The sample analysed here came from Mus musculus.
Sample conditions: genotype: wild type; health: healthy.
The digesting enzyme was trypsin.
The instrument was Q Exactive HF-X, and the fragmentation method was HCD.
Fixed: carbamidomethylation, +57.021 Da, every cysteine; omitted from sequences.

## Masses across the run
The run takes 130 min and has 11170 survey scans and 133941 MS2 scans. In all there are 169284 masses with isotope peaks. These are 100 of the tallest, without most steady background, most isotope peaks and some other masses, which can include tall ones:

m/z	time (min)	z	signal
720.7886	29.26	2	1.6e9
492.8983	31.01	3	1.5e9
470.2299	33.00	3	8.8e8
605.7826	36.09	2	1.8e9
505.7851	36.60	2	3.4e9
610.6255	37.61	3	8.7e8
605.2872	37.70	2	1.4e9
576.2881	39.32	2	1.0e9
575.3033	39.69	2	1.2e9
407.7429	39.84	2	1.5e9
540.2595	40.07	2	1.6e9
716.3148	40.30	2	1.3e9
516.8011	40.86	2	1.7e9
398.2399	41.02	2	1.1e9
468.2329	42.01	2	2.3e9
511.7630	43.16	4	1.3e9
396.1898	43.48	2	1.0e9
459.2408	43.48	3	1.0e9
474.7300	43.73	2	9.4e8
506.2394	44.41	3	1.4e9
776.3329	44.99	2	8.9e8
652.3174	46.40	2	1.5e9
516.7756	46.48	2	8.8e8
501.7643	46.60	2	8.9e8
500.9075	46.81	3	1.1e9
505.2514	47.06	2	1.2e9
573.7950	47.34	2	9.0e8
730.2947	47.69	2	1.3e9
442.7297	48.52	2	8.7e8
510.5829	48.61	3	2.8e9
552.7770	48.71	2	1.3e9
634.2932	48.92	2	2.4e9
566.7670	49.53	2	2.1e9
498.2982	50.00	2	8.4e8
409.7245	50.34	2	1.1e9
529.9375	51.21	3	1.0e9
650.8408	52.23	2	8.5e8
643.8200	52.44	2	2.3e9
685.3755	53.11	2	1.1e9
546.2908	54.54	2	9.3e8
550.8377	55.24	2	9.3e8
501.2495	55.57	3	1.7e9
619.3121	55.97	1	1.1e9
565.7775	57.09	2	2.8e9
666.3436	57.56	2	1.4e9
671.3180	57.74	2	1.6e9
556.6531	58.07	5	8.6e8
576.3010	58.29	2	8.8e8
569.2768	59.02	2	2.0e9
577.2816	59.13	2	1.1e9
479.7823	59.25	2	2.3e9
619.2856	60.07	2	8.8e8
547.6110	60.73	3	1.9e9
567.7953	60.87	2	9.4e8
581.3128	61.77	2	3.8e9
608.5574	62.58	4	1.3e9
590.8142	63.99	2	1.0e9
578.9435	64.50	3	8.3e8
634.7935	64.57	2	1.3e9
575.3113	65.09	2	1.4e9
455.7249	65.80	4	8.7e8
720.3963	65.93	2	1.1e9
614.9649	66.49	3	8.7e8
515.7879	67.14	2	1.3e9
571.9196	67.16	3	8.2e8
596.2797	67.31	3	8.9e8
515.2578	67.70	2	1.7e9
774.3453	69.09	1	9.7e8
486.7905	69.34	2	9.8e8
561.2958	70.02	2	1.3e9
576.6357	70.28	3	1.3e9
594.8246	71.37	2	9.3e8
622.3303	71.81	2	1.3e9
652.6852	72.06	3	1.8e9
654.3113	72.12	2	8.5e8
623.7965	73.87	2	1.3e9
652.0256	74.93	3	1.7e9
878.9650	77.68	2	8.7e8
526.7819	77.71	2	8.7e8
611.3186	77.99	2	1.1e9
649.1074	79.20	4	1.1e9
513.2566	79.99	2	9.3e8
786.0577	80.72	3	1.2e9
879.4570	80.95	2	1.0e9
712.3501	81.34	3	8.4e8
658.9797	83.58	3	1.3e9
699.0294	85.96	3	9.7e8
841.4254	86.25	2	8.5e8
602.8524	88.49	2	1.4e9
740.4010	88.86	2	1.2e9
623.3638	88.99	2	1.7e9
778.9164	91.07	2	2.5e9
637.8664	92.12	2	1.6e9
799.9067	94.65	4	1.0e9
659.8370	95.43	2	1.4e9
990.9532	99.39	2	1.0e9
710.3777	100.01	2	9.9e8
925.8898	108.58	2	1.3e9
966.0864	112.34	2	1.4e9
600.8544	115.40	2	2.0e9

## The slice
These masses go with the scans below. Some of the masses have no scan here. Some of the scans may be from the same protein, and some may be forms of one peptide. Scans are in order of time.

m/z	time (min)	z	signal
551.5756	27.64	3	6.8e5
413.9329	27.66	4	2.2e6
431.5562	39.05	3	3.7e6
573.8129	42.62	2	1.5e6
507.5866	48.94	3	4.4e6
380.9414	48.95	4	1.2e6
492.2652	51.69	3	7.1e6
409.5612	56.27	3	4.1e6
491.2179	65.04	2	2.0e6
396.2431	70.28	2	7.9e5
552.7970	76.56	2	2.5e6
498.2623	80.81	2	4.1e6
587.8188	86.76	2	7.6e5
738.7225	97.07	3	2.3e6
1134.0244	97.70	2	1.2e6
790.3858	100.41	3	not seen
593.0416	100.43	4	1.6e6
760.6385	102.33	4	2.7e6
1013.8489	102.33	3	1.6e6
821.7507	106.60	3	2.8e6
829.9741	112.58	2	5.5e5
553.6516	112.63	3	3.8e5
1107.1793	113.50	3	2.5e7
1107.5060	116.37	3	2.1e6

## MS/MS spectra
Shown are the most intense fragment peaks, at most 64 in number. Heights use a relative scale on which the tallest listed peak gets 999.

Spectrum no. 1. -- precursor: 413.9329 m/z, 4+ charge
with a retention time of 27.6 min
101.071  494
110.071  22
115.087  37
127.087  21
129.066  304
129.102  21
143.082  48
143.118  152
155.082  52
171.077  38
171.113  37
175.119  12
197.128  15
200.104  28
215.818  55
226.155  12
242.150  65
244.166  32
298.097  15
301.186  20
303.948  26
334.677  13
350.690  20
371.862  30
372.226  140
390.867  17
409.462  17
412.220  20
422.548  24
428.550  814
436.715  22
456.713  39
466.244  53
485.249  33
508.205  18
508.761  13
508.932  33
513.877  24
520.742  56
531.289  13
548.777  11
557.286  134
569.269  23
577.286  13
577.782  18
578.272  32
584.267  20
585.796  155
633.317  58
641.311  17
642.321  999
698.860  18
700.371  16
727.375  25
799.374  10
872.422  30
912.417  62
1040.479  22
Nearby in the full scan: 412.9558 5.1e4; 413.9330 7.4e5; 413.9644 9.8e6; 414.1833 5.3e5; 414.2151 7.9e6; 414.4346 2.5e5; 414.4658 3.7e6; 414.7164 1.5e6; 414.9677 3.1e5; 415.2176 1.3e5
Annotation:
ion	m/z
Imm-Q	101.071
Imm-H	110.071
y1+	175.119
y5++	334.677
y7++	456.713
y12+++	513.877
y4+	531.289
y7+	912.417
Proposed sequence: LCHDTNEDHQLDR
Assignment confidence: very likely, 90%

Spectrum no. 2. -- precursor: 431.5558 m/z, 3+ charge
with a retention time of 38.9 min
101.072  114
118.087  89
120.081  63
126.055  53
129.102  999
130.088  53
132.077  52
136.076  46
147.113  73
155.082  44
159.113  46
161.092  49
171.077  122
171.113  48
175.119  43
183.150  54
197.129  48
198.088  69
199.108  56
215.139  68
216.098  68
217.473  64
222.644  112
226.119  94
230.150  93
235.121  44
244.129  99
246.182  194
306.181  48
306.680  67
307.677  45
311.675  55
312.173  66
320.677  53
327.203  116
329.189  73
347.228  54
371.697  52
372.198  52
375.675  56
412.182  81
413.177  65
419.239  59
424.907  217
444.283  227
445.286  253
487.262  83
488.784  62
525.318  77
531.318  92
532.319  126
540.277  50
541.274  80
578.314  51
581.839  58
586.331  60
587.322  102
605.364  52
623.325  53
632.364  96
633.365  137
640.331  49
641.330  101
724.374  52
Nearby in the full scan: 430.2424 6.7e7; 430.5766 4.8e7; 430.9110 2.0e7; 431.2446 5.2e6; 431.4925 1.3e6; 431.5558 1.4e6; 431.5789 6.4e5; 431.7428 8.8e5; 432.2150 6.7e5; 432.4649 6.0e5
Annotation:
ion	m/z
y1+	175.119
y3-NH3+	312.173
y3+	329.189
y5+	487.262
y6+	586.331
Proposed sequence: NCPHVVVGTPGR
Assignment confidence: likely, 75%

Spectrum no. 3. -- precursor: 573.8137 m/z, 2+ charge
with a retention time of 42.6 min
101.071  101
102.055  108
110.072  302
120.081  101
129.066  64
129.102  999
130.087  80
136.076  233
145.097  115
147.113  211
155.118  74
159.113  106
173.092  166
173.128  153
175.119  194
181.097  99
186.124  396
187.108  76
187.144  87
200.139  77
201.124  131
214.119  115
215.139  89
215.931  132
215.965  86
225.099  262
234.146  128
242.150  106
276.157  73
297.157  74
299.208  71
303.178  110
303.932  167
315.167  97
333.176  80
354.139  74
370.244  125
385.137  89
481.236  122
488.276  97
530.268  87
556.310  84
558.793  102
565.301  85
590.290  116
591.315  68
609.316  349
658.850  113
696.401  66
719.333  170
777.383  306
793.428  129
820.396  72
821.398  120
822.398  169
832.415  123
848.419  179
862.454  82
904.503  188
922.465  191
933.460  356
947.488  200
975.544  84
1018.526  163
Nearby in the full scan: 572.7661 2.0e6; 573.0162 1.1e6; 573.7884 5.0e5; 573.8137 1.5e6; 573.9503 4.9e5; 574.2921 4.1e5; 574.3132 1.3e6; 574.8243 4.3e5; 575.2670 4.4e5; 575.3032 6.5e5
Annotation:
ion	m/z
y1-H2O+	129.102
y1-NH3+	130.087
y1+	147.113
b2+	200.139
y2+	234.146
b3+	299.208
b4+	370.244
p-NH3++	565.301
y7+	777.383
y8+	848.419
y9+	947.488
y10+	1018.526
Proposed sequence: KAVAPMDSLSK
Assignment confidence: near certain, 99%

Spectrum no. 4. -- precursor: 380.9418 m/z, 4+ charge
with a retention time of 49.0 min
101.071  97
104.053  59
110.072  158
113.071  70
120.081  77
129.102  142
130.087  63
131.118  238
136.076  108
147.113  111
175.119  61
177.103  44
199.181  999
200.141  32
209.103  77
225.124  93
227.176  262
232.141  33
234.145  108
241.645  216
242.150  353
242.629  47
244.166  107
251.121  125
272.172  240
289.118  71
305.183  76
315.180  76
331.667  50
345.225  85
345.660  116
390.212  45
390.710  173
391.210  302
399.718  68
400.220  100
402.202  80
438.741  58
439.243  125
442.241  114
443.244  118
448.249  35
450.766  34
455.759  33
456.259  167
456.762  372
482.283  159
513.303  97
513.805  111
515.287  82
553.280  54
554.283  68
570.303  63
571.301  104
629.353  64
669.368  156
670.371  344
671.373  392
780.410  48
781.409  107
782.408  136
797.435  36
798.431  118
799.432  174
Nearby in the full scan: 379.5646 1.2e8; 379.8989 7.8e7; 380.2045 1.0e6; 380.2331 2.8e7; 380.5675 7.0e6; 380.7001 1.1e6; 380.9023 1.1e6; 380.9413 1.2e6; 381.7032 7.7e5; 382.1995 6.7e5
Annotation:
ion	m/z
Imm-H	110.072
Imm-Y	136.076
y1+	175.119
b2+	209.103
y4++	242.629
y2+	272.172
b5++	289.118
b6++	345.660
b7++	402.202
Proposed sequence: HACHALLYAPDPR
Assignment confidence: very likely, 90%

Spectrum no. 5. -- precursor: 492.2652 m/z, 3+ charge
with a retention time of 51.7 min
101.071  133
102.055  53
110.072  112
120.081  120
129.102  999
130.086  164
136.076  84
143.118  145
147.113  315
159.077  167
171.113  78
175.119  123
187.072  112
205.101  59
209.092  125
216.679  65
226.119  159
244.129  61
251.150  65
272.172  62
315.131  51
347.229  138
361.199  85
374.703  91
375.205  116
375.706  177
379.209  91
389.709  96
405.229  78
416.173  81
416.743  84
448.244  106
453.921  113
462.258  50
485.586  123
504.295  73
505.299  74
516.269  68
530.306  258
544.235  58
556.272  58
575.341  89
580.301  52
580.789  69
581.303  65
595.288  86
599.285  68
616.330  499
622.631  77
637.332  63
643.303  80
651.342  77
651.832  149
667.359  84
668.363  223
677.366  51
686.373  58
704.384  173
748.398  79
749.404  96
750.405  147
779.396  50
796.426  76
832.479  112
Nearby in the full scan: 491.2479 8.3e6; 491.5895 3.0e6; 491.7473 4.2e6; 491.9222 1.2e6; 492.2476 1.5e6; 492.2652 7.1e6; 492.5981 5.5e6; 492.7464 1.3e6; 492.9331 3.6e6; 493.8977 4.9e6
Annotation:
ion	m/z
Imm-E	102.055
y1-H2O+	129.102
y1-NH3+	130.086
y1+	147.113
b2-H2O+	226.119
b2+	244.129
y3+	347.229
b4+	416.173
y7++	416.743
y13+++	453.921
y4+	462.258
y10++	530.306
b6+	544.235
b11-NH3++	556.272
y5+	575.341
b12-H2O++	599.285
y12++	616.330
b7+	643.303
y6-H2O+	686.373
y6+	704.384
y7+	832.479
Proposed sequence: DKGDAGVKELDSLK
Assignment confidence: near certain, 99%
Looks chimeric with: DAQYVMVR (2+), giving y1+ 175.119, b2+ 187.072, b3+ 315.131, y3+ 405.229, y4+ 504.295, y5+ 667.359

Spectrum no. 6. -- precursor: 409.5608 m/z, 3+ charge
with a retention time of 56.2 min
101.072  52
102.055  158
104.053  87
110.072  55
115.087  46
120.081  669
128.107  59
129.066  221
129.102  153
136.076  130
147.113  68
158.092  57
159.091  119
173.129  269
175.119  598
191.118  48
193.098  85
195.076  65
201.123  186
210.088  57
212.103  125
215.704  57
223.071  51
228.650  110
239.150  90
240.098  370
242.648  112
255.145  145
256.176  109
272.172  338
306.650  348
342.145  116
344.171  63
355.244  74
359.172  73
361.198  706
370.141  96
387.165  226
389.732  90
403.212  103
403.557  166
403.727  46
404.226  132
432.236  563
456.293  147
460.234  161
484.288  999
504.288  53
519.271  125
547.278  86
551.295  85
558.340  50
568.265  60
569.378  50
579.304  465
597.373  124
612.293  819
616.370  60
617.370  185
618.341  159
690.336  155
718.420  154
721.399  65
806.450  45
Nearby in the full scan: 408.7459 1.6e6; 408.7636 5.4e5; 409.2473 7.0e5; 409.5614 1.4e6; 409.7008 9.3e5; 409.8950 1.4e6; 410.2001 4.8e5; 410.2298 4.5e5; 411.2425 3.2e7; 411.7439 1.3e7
Annotation:
ion	m/z
Imm-E	102.055
Imm-M	104.053
b2-NH3++	120.081
y1-NH3+	158.092
LS-CO internal	173.129
y1+	175.119
LS internal	201.123
b2-NH3+	239.150
b4++	242.648
y2-NH3+	255.145
b2+	256.176
y2+	272.172
y6-H2O++	306.650
b3+	355.244
y3+	403.212
p-H2O+++	403.557
b8-H2O++	403.727
b8-NH3++	404.226
a4+	456.293
y4+	460.234
b4+	484.288
a5+	569.378
b5+	597.373
y6-H2O+	612.293
b8-H2O+	806.450
Proposed sequence: VRVELST[-18.0106]GMPR
Assignment confidence: toss-up, 60%
Other possibilities: VRVELS[-18.0106]TGMPR - long shot, 30%
Same sequence; the site is what is uncertain.

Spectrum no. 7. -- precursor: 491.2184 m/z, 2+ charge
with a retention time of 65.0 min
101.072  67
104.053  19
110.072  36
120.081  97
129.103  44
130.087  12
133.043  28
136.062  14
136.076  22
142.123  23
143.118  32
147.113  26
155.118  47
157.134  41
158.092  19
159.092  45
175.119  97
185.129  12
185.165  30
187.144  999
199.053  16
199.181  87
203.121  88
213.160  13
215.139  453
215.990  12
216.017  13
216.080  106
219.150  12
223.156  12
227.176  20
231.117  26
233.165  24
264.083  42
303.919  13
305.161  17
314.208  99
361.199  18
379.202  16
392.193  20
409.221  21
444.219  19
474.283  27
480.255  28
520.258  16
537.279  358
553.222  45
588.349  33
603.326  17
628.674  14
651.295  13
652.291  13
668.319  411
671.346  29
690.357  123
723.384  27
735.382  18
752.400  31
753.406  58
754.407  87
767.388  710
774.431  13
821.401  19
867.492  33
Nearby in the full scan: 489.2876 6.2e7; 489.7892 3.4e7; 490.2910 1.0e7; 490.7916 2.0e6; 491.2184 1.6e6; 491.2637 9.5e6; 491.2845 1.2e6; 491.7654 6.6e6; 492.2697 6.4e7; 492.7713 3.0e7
Annotation:
ion	m/z
Imm-M	104.053
a1+	133.043
y1-NH3+	158.092
Imm-W	159.092
y1+	175.119
a2+	264.083
y2+	361.199
y3+	474.283
y4+	603.326
y5+	690.357
y6+	821.401
Proposed sequence: CMSELWR
Assignment confidence: very likely, 90%
Looks chimeric with: RTGELNFVSCMR (3+), giving b4+ 444.219, y4+ 553.222, y5+ 652.291, b6+ 671.346

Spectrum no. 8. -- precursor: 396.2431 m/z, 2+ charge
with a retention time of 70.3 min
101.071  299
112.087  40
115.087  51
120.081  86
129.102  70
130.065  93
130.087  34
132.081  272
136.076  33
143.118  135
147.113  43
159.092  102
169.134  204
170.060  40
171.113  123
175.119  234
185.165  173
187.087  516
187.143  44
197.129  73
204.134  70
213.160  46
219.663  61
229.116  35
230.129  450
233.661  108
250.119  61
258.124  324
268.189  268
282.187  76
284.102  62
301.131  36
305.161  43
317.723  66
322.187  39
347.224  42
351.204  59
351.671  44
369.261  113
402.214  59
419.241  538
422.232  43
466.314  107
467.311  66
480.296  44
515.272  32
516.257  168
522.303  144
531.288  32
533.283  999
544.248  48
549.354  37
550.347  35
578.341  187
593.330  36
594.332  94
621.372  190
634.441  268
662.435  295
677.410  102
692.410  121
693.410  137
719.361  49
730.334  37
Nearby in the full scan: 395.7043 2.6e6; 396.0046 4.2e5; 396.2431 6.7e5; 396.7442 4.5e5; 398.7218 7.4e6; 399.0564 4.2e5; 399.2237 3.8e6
Annotation:
ion	m/z
Imm-R-NH3	112.087
Imm-F	120.081
a2+	143.118
b2+	171.113
y1+	175.119
y2-NH3+	305.161
y2+	322.187
y4+	522.303
y5+	621.372
y6+	692.410
Proposed sequence: VAVSLFR
Assignment confidence: very likely, 90%

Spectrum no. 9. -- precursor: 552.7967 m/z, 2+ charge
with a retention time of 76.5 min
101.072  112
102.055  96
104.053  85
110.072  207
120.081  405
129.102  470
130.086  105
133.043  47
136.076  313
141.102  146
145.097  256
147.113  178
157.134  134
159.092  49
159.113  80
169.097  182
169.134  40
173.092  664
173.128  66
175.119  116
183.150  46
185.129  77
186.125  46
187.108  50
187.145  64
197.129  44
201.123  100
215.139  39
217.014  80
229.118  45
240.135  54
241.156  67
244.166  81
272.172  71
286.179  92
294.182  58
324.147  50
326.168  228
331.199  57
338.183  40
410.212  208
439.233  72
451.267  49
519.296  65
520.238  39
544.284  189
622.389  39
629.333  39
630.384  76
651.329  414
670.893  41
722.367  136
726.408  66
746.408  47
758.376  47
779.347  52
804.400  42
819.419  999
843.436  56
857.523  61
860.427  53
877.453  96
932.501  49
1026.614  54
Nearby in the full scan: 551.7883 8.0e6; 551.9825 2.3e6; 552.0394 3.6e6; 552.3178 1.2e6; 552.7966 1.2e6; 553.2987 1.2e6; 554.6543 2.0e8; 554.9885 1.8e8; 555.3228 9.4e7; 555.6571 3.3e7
Annotation:
ion	m/z
Imm-M	104.053
Imm-F	120.081
PA-CO internal	141.102
a2+	145.097
AL-CO internal	157.134
PA internal	169.097
b2+	173.092
y1+	175.119
AL internal	185.129
b3+	286.179
y5++	326.168
y7++	410.212
p-NH3++	544.284
y5+	651.329
y6+	722.367
y7+	819.419
y8+	932.501
Proposed sequence: TALPAPMFTR
Assignment confidence: near certain, 99%

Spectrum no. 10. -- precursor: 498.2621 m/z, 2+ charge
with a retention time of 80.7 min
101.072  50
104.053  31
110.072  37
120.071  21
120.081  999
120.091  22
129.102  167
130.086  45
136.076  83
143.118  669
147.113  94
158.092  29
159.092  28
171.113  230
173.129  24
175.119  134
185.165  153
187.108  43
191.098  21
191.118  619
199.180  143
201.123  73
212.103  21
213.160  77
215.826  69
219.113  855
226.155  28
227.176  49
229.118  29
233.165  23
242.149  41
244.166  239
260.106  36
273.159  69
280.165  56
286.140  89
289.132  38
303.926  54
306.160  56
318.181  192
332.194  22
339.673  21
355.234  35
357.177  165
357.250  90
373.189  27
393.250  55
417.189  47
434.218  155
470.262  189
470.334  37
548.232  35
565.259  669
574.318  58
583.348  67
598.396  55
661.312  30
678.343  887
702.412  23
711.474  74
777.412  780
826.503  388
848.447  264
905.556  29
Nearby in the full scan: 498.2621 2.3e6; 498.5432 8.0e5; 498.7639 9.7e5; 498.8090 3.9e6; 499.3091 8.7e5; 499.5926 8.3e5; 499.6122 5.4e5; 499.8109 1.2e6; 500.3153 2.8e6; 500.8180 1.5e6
Annotation:
ion	m/z
Imm-Q	101.072
Imm-M	104.053
Imm-F	120.081
y1-NH3+	158.092
y1+	175.119
VL-CO internal	185.165
a2+	191.118
VL internal	213.160
b2+	219.113
MQ internal	260.106
y2-NH3+	289.132
y2+	306.160
b3+	318.181
y5++	339.673
LMQ internal	373.189
y3-NH3+	417.189
y3+	434.218
y4-NH3+	548.232
y4+	565.259
y5-NH3+	661.312
y5+	678.343
y6+	777.412
y7+	848.447
Proposed sequence: FAVLMQMR
Assignment confidence: near certain, 99%
Looks chimeric with: AVDLQILPK (2+), giving y1+ 147.113, b2+ 171.113, y2+ 244.166, b3+ 286.140, y3+ 357.250, y4+ 470.334, y5+ 598.396, y6+ 711.474, y7+ 826.503

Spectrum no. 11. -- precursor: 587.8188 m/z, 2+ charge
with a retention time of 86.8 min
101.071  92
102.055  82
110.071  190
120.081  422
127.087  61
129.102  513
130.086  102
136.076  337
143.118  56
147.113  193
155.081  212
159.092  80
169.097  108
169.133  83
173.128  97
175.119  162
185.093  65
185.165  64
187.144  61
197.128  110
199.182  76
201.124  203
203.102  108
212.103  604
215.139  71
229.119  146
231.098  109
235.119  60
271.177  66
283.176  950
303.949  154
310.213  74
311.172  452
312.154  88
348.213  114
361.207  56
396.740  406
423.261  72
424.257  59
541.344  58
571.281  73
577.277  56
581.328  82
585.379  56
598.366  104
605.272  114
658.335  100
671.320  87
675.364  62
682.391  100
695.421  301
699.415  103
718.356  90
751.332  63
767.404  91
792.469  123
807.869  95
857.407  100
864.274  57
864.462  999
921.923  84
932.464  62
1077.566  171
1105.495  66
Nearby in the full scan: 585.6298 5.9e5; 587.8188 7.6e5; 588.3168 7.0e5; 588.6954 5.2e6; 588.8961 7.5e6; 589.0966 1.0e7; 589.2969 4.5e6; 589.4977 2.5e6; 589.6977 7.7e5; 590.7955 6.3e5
Annotation:
ion	m/z
a2+	127.087
y1-H2O+	129.102
y1-NH3+	130.086
Imm-Y	136.076
y1+	147.113
b2+	155.081
Imm-W	159.092
b3+	212.103
a4+	283.176
b4+	311.172
y3+	423.261
y5+	581.328
PWSAY internal	605.272
PWSAYL internal	718.356
y6+	767.404
y7+	864.462
y10+	1077.566
Proposed sequence: PGGVPWSAYLK
Assignment confidence: near certain, 99%
Looks chimeric with: KFPVLNPATEEVICHVEEGDKADVDK (5+), giving y3+ 361.207, b5+ 585.379, y6+ 675.364, b6+ 699.415, y10+ 1105.495

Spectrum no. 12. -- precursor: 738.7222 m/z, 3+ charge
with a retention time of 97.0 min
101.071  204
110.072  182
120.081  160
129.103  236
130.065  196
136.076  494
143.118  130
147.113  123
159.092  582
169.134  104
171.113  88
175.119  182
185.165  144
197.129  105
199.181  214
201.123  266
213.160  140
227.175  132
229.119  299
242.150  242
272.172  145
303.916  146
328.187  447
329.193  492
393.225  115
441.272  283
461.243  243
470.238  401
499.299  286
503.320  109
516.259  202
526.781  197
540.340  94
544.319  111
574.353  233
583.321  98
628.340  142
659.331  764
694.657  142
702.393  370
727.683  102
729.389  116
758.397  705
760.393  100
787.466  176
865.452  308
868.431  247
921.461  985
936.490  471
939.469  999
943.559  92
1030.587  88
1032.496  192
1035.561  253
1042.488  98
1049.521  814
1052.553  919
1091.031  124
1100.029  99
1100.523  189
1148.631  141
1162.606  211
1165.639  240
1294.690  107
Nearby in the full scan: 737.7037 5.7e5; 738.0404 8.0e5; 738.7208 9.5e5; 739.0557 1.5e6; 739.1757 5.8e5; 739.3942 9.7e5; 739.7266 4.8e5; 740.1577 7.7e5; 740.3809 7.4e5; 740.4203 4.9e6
Annotation:
ion	m/z
Imm-Q	101.071
Imm-H	110.072
Imm-Y	136.076
GL-CO internal	143.118
GL internal	171.113
y1+	175.119
LI-CO internal	199.181
LI internal	227.175
IQ internal	242.150
y2+	272.172
y3+	329.193
b4+	393.225
b9++	470.238
y5+	499.299
b10++	526.781
b11++	583.321
y6+	659.331
y13-NH3++	729.389
y7+	758.397
b8+	868.431
y8+	921.461
b9+	939.469
y9-NH3+	1032.496
y9+	1049.521
b10+	1052.553
y10+	1162.606
b11+	1165.639
Proposed sequence: AIAHPYSQALIQYVCGLGPR
Assignment confidence: near certain, 99%

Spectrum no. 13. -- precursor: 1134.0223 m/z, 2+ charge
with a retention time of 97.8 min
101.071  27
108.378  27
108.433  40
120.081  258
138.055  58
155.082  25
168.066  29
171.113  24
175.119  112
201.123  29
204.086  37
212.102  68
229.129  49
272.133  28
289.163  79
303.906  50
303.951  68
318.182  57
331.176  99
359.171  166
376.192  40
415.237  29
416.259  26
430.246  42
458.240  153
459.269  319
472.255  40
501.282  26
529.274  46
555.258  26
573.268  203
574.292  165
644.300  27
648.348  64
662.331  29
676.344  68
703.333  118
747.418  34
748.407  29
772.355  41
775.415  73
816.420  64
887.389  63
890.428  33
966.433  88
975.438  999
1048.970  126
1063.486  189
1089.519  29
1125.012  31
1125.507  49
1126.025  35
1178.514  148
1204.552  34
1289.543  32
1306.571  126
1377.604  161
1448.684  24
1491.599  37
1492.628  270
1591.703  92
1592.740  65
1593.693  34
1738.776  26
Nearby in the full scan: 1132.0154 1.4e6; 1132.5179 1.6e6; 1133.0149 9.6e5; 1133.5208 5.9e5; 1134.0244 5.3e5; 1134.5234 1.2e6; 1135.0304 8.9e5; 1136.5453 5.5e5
Annotation:
ion	m/z
Imm-Q	101.071
Imm-F	120.081
PG internal	155.082
b2+	171.113
y1+	175.119
PGG internal	212.102
y2-NH3+	272.133
y2+	289.163
b3+	318.182
GFPG internal	359.171
b4+	415.237
PGGFV internal	458.240
y4+	459.269
b5+	472.255
a6+	501.282
b6+	529.274
PGGFVD internal	573.268
y5+	574.292
a7+	648.348
b7+	676.344
y6+	703.333
a8+	747.418
b8+	775.415
y7+	816.420
b9+	890.428
y18-H2O++	966.433
y18++	975.438
y19++	1048.970
y9+	1063.486
b11+	1089.519
p-H2O++	1125.012
p-NH3++	1125.507
y10+	1178.514
b12+	1204.552
y11-NH3+	1289.543
y11+	1306.571
y12+	1377.604
y13+	1492.628
y14+	1591.703
y15+	1738.776
Proposed sequence: LGFPGGFVDAQDSCLEDGLNR
Assignment confidence: near certain, 99%

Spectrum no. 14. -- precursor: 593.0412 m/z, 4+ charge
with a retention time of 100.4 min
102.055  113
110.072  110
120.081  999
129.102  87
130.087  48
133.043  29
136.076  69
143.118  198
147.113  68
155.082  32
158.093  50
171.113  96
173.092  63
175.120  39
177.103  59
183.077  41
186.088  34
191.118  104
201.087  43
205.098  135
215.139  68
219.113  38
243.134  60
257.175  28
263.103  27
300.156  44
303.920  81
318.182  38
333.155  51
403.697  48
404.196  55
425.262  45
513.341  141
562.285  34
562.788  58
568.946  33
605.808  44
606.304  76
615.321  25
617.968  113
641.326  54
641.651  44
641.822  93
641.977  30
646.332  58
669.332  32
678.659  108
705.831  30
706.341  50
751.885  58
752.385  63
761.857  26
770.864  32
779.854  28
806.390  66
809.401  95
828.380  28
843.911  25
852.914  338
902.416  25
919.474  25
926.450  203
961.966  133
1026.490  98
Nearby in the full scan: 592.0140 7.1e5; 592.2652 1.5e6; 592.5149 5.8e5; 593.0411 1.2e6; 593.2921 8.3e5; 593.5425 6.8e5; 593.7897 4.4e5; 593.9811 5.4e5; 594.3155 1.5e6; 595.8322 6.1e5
Annotation:
ion	m/z
Imm-E	102.055
Imm-H	110.072
Imm-F	120.081
y1-H2O+	129.102
y1-NH3+	130.087
Imm-C(cam)	133.043
Imm-Y	136.076
GI-CO internal	143.118
y1+	147.113
GI internal	171.113
EA-CO internal	173.092
a2+	177.103
EA-H2O internal	183.077
AF-CO internal	191.118
EA internal	201.087
b2+	205.098
IE-CO internal	215.139
AF internal	219.113
IE internal	243.134
y5++	257.175
GIE internal	300.156
b3+	318.182
y5+	513.341
y14+++	568.946
y15+++	617.968
y16+++	641.651
y12++	751.885
y12++ isotope	752.385
y13++	809.401
y14-H2O++	843.911
y14++	852.914
y15++	926.450
y16++	961.966
y17++	1026.490
Proposed sequence: FGIEAFSDCLRYEMHPLGVK
Assignment confidence: near certain, 99%
Looks chimeric with: NAFACFDEEASGFIHEDHLR (4+), giving y1+ 175.120, b2+ 186.088, b3+ 333.155, b4+ 404.196, y3+ 425.262, y5+ 669.332, y6+ 806.390, y7+ 919.474

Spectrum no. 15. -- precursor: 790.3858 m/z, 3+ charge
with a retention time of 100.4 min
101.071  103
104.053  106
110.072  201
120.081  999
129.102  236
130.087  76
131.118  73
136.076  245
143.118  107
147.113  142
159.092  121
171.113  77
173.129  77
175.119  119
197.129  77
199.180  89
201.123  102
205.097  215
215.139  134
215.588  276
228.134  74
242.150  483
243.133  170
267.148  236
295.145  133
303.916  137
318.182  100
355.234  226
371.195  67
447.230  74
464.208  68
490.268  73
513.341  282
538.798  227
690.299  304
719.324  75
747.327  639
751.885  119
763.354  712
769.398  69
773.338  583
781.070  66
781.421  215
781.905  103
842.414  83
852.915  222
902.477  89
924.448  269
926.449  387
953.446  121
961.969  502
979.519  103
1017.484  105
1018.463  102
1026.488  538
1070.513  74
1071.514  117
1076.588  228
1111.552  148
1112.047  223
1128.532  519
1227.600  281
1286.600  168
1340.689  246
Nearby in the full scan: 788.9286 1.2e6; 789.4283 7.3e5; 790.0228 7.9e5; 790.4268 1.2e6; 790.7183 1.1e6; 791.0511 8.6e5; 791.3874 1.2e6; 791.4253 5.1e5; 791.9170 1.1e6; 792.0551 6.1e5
Same neutral mass as scan 14, in a different charge state and at about the same time. Shared peaks include scan 14's b3+, y1+, y5+, y12++, y14++, y15++, y16++ and y17++.
Annotation:
ion	m/z
Imm-M	104.053
Imm-H	110.072
Imm-F	120.081
y1-H2O+	129.102
y1-NH3+	130.087
Imm-Y	136.076
y1+	147.113
b2+	205.097
b3+	318.182
GIEA internal	371.195
b4+	447.230
y5+	513.341
y12++	751.885
y14++	852.915
y15++	926.449
y16-NH3++	953.446
y16++	961.969
y17-H2O++	1017.484
y17++	1026.488
y19++	1111.552
y19++ isotope	1112.047
Proposed sequence: FGIEAFSDCLRYEMHPLGVK
Assignment confidence: very likely, 90%

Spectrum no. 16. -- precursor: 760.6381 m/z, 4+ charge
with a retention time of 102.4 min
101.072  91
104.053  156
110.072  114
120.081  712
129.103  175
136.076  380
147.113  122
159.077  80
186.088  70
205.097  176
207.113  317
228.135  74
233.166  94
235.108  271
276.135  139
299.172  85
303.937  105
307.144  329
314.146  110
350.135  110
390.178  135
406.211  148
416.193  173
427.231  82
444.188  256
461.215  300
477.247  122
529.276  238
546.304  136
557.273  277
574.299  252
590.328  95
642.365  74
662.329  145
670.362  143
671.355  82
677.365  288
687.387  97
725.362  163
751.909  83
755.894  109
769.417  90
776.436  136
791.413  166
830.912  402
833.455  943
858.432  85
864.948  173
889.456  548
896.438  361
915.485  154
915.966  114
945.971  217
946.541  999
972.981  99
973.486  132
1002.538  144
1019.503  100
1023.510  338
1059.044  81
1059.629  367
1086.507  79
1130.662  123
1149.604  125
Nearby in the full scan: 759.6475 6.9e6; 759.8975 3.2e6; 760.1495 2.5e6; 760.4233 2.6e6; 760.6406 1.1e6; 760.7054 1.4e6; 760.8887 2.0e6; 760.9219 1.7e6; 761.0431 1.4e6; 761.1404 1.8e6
Annotation:
ion	m/z
Imm-Q	101.072
Imm-M	104.053
Imm-F	120.081
y1-H2O+	129.103
Imm-Y	136.076
y1+	147.113
IGG internal	228.135
b3+	350.135
y5+	662.329
b12++	725.362
b14++	830.912
y8+	889.456
b15++	896.438
b16++	945.971
y9+	1002.538
b17++	1019.503
y10+	1149.604
Proposed sequence: SDFVKDYPRPIMPNMVFIGGINCLQK
Assignment confidence: very likely, 90%
Looks chimeric with: FGANAILGVSLAVCK (2+), giving b2+ 205.097, b3+ 276.135, y2+ 307.144, b4+ 390.178, y3+ 406.211, b5+ 461.215, y4+ 477.247, b6+ 574.299, y6+ 677.365, b7+ 687.387, y7+ 776.436, y8+ 833.455, y9+ 946.541, y10+ 1059.629, y11+ 1130.662

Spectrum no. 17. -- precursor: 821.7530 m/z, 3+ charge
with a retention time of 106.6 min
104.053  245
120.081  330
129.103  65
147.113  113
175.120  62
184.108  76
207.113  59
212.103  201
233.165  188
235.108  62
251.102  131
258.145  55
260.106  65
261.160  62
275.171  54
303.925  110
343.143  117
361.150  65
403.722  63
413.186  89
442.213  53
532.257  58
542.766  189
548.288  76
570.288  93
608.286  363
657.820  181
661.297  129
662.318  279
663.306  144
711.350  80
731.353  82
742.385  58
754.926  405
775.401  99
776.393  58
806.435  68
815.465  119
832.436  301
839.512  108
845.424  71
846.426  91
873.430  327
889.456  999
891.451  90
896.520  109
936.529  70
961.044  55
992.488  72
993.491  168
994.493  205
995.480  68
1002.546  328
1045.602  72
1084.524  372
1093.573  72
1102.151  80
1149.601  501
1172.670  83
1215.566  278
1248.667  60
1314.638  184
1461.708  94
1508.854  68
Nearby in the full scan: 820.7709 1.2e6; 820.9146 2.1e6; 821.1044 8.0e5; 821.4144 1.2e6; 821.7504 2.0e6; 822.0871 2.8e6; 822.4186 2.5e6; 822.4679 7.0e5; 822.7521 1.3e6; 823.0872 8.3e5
Against scan 16, this peptide measures about 576.29 Da lighter. Recurring here: that scan's y1+, y5+, y8+, y9+ and y10+. Shifted by that mass, divided by the ion's charge: scan 16's b14++ to 542.766 (b9++ here), b15++ to 608.286 (b10++ here), b16++ to 657.820 (b11++ here), b17++ to 731.353 (b12++ here).
Annotation:
ion	m/z
Imm-M	104.053
Imm-F	120.081
y1-H2O+	129.103
y1+	147.113
PN-CO internal	184.108
PN internal	212.103
FI-CO internal	233.165
a2+	251.102
y2-NH3+	258.145
FI internal	261.160
y2+	275.171
MPN internal	343.143
PNMV internal	442.213
b4+	532.257
b9++	542.766
y4+	548.288
b10++	608.286
b11++	657.820
y5+	662.318
b12++	731.353
b6+	742.385
y6+	775.401
y7+	832.436
b7+	873.430
y8+	889.456
y9+	1002.546
b9+	1084.524
y10+	1149.601
b10+	1215.566
y11+	1248.667
b11+	1314.638
b12+	1461.708
Proposed sequence: DYPRPIMPNMVFIGGINCLQK
Assignment confidence: near certain, 99%

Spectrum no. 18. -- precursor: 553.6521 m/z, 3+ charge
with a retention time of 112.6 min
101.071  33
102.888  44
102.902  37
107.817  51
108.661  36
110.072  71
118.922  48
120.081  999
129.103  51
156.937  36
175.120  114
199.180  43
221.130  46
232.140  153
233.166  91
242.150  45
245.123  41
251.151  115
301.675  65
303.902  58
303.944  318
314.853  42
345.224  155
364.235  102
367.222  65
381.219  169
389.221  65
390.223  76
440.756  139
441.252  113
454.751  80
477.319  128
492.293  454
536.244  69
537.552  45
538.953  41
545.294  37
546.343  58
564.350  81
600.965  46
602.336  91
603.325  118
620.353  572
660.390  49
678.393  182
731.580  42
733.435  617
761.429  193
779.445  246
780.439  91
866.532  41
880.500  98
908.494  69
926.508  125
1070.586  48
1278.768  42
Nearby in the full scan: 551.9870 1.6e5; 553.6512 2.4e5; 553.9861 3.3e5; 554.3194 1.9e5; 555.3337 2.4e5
Annotation:
ion	m/z
Imm-Q	101.071
Imm-H	110.072
Imm-F	120.081
y1+	175.120
y2+	232.140
LQ internal	242.150
b2+	251.151
y3+	345.224
b3+	364.235
y6++	367.222
b7-H2O++	381.219
FLQ internal	389.221
b7++	390.223
y7++	440.756
b8-H2O++	454.751
b4+	477.319
y4+	492.293
b5-H2O+	546.343
b5+	564.350
y5-NH3+	603.325
y5+	620.353
b6-H2O+	660.390
b6+	678.393
y6+	733.435
b7+	779.445
y7+	880.500
b8-H2O+	908.494
b8+	926.508
Proposed sequence: HLLLSNTFLQFLGR
Assignment confidence: near certain, 99%

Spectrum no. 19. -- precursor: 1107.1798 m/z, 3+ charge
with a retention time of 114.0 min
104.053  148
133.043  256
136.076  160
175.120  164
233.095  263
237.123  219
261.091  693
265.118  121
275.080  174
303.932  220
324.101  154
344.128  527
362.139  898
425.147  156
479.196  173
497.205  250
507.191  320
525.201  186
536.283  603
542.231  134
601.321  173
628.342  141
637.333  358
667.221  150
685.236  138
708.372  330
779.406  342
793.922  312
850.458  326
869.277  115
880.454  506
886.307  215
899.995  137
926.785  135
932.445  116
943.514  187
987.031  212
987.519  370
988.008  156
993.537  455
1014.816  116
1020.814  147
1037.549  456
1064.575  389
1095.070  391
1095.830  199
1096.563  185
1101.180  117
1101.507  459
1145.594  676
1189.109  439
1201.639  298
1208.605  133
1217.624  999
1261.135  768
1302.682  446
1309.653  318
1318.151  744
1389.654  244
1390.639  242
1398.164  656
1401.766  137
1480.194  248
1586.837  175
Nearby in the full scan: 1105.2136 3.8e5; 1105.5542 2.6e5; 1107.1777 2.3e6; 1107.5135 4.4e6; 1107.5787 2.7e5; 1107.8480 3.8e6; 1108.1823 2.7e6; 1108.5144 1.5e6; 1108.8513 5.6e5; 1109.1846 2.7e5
Annotation:
ion	m/z
Imm-M	104.053
Imm-C(cam)	133.043
Imm-Y	136.076
y1+	175.120
a2+	233.095
TY-CO internal	237.123
b2+	261.091
TY internal	265.118
CN internal	275.080
YC internal	324.101
b3-H2O+	344.128
b3+	362.139
TYC internal	425.147
a4+	497.205
b4-H2O+	507.191
b4+	525.201
y4+	536.283
y11++	601.321
y5+	637.333
b5-H2O+	667.221
b5+	685.236
y6+	708.372
y7+	779.406
y15++	793.922
y16++	850.458
b7-NH3+	869.277
y8+	880.454
b7+	886.307
y17++	899.995
y18++	943.514
y19++	987.031
y9+	993.537
y20++	1037.549
y10+	1064.575
y21++	1095.070
p-H2O+++	1101.180
p-NH3+++	1101.507
y22++	1145.594
y23++	1189.109
y11+	1201.639
y24-H2O++	1208.605
y24++	1217.624
y25++	1261.135
y12+	1302.682
y26-NH3++	1309.653
y26++	1318.151
y27-NH3++	1389.654
y27++	1398.164
y13+	1401.766
y15+	1586.837
Proposed sequence: METYCNSGSTDTSSVINAVTHALTAATPYTR
Assignment confidence: near certain, 99%

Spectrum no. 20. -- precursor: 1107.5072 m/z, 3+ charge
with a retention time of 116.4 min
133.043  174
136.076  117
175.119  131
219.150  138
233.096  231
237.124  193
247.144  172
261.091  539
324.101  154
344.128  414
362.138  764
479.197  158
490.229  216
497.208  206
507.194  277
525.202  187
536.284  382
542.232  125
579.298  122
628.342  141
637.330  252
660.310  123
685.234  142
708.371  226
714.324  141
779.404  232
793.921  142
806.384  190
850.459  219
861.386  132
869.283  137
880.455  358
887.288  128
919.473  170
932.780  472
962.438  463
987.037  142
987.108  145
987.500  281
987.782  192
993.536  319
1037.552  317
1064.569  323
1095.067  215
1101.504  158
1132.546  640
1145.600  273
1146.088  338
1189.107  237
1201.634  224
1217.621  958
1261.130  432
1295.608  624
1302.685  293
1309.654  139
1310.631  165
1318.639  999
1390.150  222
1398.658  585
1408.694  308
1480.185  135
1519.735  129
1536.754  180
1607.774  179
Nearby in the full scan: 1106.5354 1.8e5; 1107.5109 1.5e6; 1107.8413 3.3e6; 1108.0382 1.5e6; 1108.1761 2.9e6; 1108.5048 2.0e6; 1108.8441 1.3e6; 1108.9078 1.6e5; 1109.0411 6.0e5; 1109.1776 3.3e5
Against scan 19, this peptide measures about 0.98 Da heavier. The peaks in common include scan 19's y16++, y19++, y20++, y21++, y22++, y23++, y24++ and y25++. Shifted by that mass, divided by the ion's charge: that scan's b7+ to 887.288, y26++ to 1318.639, y27++ to 1398.658.
Annotation:
ion	m/z
Imm-C(cam)	133.043
Imm-Y	136.076
y1+	175.119
a2+	233.096
b2+	261.091
YC internal	324.101
b3-H2O+	344.128
b3+	362.138
a4+	497.208
b4-H2O+	507.194
b4+	525.202
y4+	536.284
y5+	637.330
b5+	685.234
y6+	708.371
y7+	779.404
y15++	793.921
y16++	850.459
b7-H2O+	869.283
y8+	880.455
b7+	887.288
y19++	987.037
y9+	993.536
y20++	1037.552
y10+	1064.569
y21++	1095.067
p-H2O+++	1101.504
y22++	1145.600
y23++	1189.107
y11+	1201.634
y24++	1217.621
y25++	1261.130
y12+	1302.685
y26-H2O++	1309.654
y26++	1318.639
y27-NH3++	1390.150
y27++	1398.658
y28++	1480.185
Proposed sequence: METYCN[+0.9840]SGSTDTSSVINAVTHALTAATPYTR
Assignment confidence: near certain, 99%

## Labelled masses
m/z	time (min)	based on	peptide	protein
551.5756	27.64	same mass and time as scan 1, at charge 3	LCHDTNEDHQLDR	Rchy1
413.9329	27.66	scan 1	LCHDTNEDHQLDR	Rchy1
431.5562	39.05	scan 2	NCPHVVVGTPGR (uncertain)	Ddx39a, if the peptide is right
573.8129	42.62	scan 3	KAVAPMDSLSK	Sarg
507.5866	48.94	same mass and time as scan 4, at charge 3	HACHALLYAPDPR	Nudt16
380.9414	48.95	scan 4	HACHALLYAPDPR	Nudt16
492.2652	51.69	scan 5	DKGDAGVKELDSLK	Bdh1
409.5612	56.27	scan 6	VRVELST[-18.0106]GMPR (site uncertain)	Srsf7
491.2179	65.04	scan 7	CMSELWR	Baiap2l2
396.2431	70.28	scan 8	VAVSLFR	Scaf1
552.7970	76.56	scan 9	TALPAPMFTR	Osbpl2
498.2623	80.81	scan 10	FAVLMQMR	Nudt16
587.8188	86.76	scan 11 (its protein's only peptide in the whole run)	PGGVPWSAYLK	Uqcc6 (rests on one peptide)
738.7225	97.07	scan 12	AIAHPYSQALIQYVCGLGPR	Supt6h
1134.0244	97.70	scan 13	LGFPGGFVDAQDSCLEDGLNR	Nudt16
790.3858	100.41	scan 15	FGIEAFSDCLRYEMHPLGVK	Bdh1
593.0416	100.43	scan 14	FGIEAFSDCLRYEMHPLGVK	Bdh1
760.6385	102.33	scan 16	SDFVKDYPRPIMPNMVFIGGINCLQK	Ugt1a1
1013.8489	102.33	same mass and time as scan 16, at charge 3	SDFVKDYPRPIMPNMVFIGGINCLQK	Ugt1a1
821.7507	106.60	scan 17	DYPRPIMPNMVFIGGINCLQK	Ugt1a1
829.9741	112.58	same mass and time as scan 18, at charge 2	HLLLSNTFLQFLGR	Baiap2l2
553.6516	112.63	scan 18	HLLLSNTFLQFLGR	Baiap2l2
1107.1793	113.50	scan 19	METYCNSGSTDTSSVINAVTHALTAATPYTR	Bdh1
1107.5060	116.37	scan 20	METYCN[+0.9840]SGSTDTSSVINAVTHALTAATPYTR	Bdh1

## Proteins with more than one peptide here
- Scans 4, 10 and 13: 3 peptides of U8 snoRNA-decapping enzyme (Nudt16, Q6P3D0). These scans cover residues 21-33, 43-50 and 55-75 of its 195 residues.
- Scans 5, 14, 15, 19 and 20: 3 peptides of D-beta-hydroxybutyrate dehydrogenase, mitochondrial (Bdh1, Q80XN0). These scans cover residues 90-103, 213-232 and 284-314 of its 343 residues.
- Scans 7 and 18: 2 peptides of BAR/IMD domain-containing adapter protein 2-like 2 (Baiap2l2, Q80Y61). These scans cover residues 136-142 and 191-204 of its 522 residues.
- Scans 16 and 17: 2 peptides of UDP-glucuronosyltransferase 1A1 (Ugt1a1, Q63886). These scans cover residues 260-285 of its 535 residues.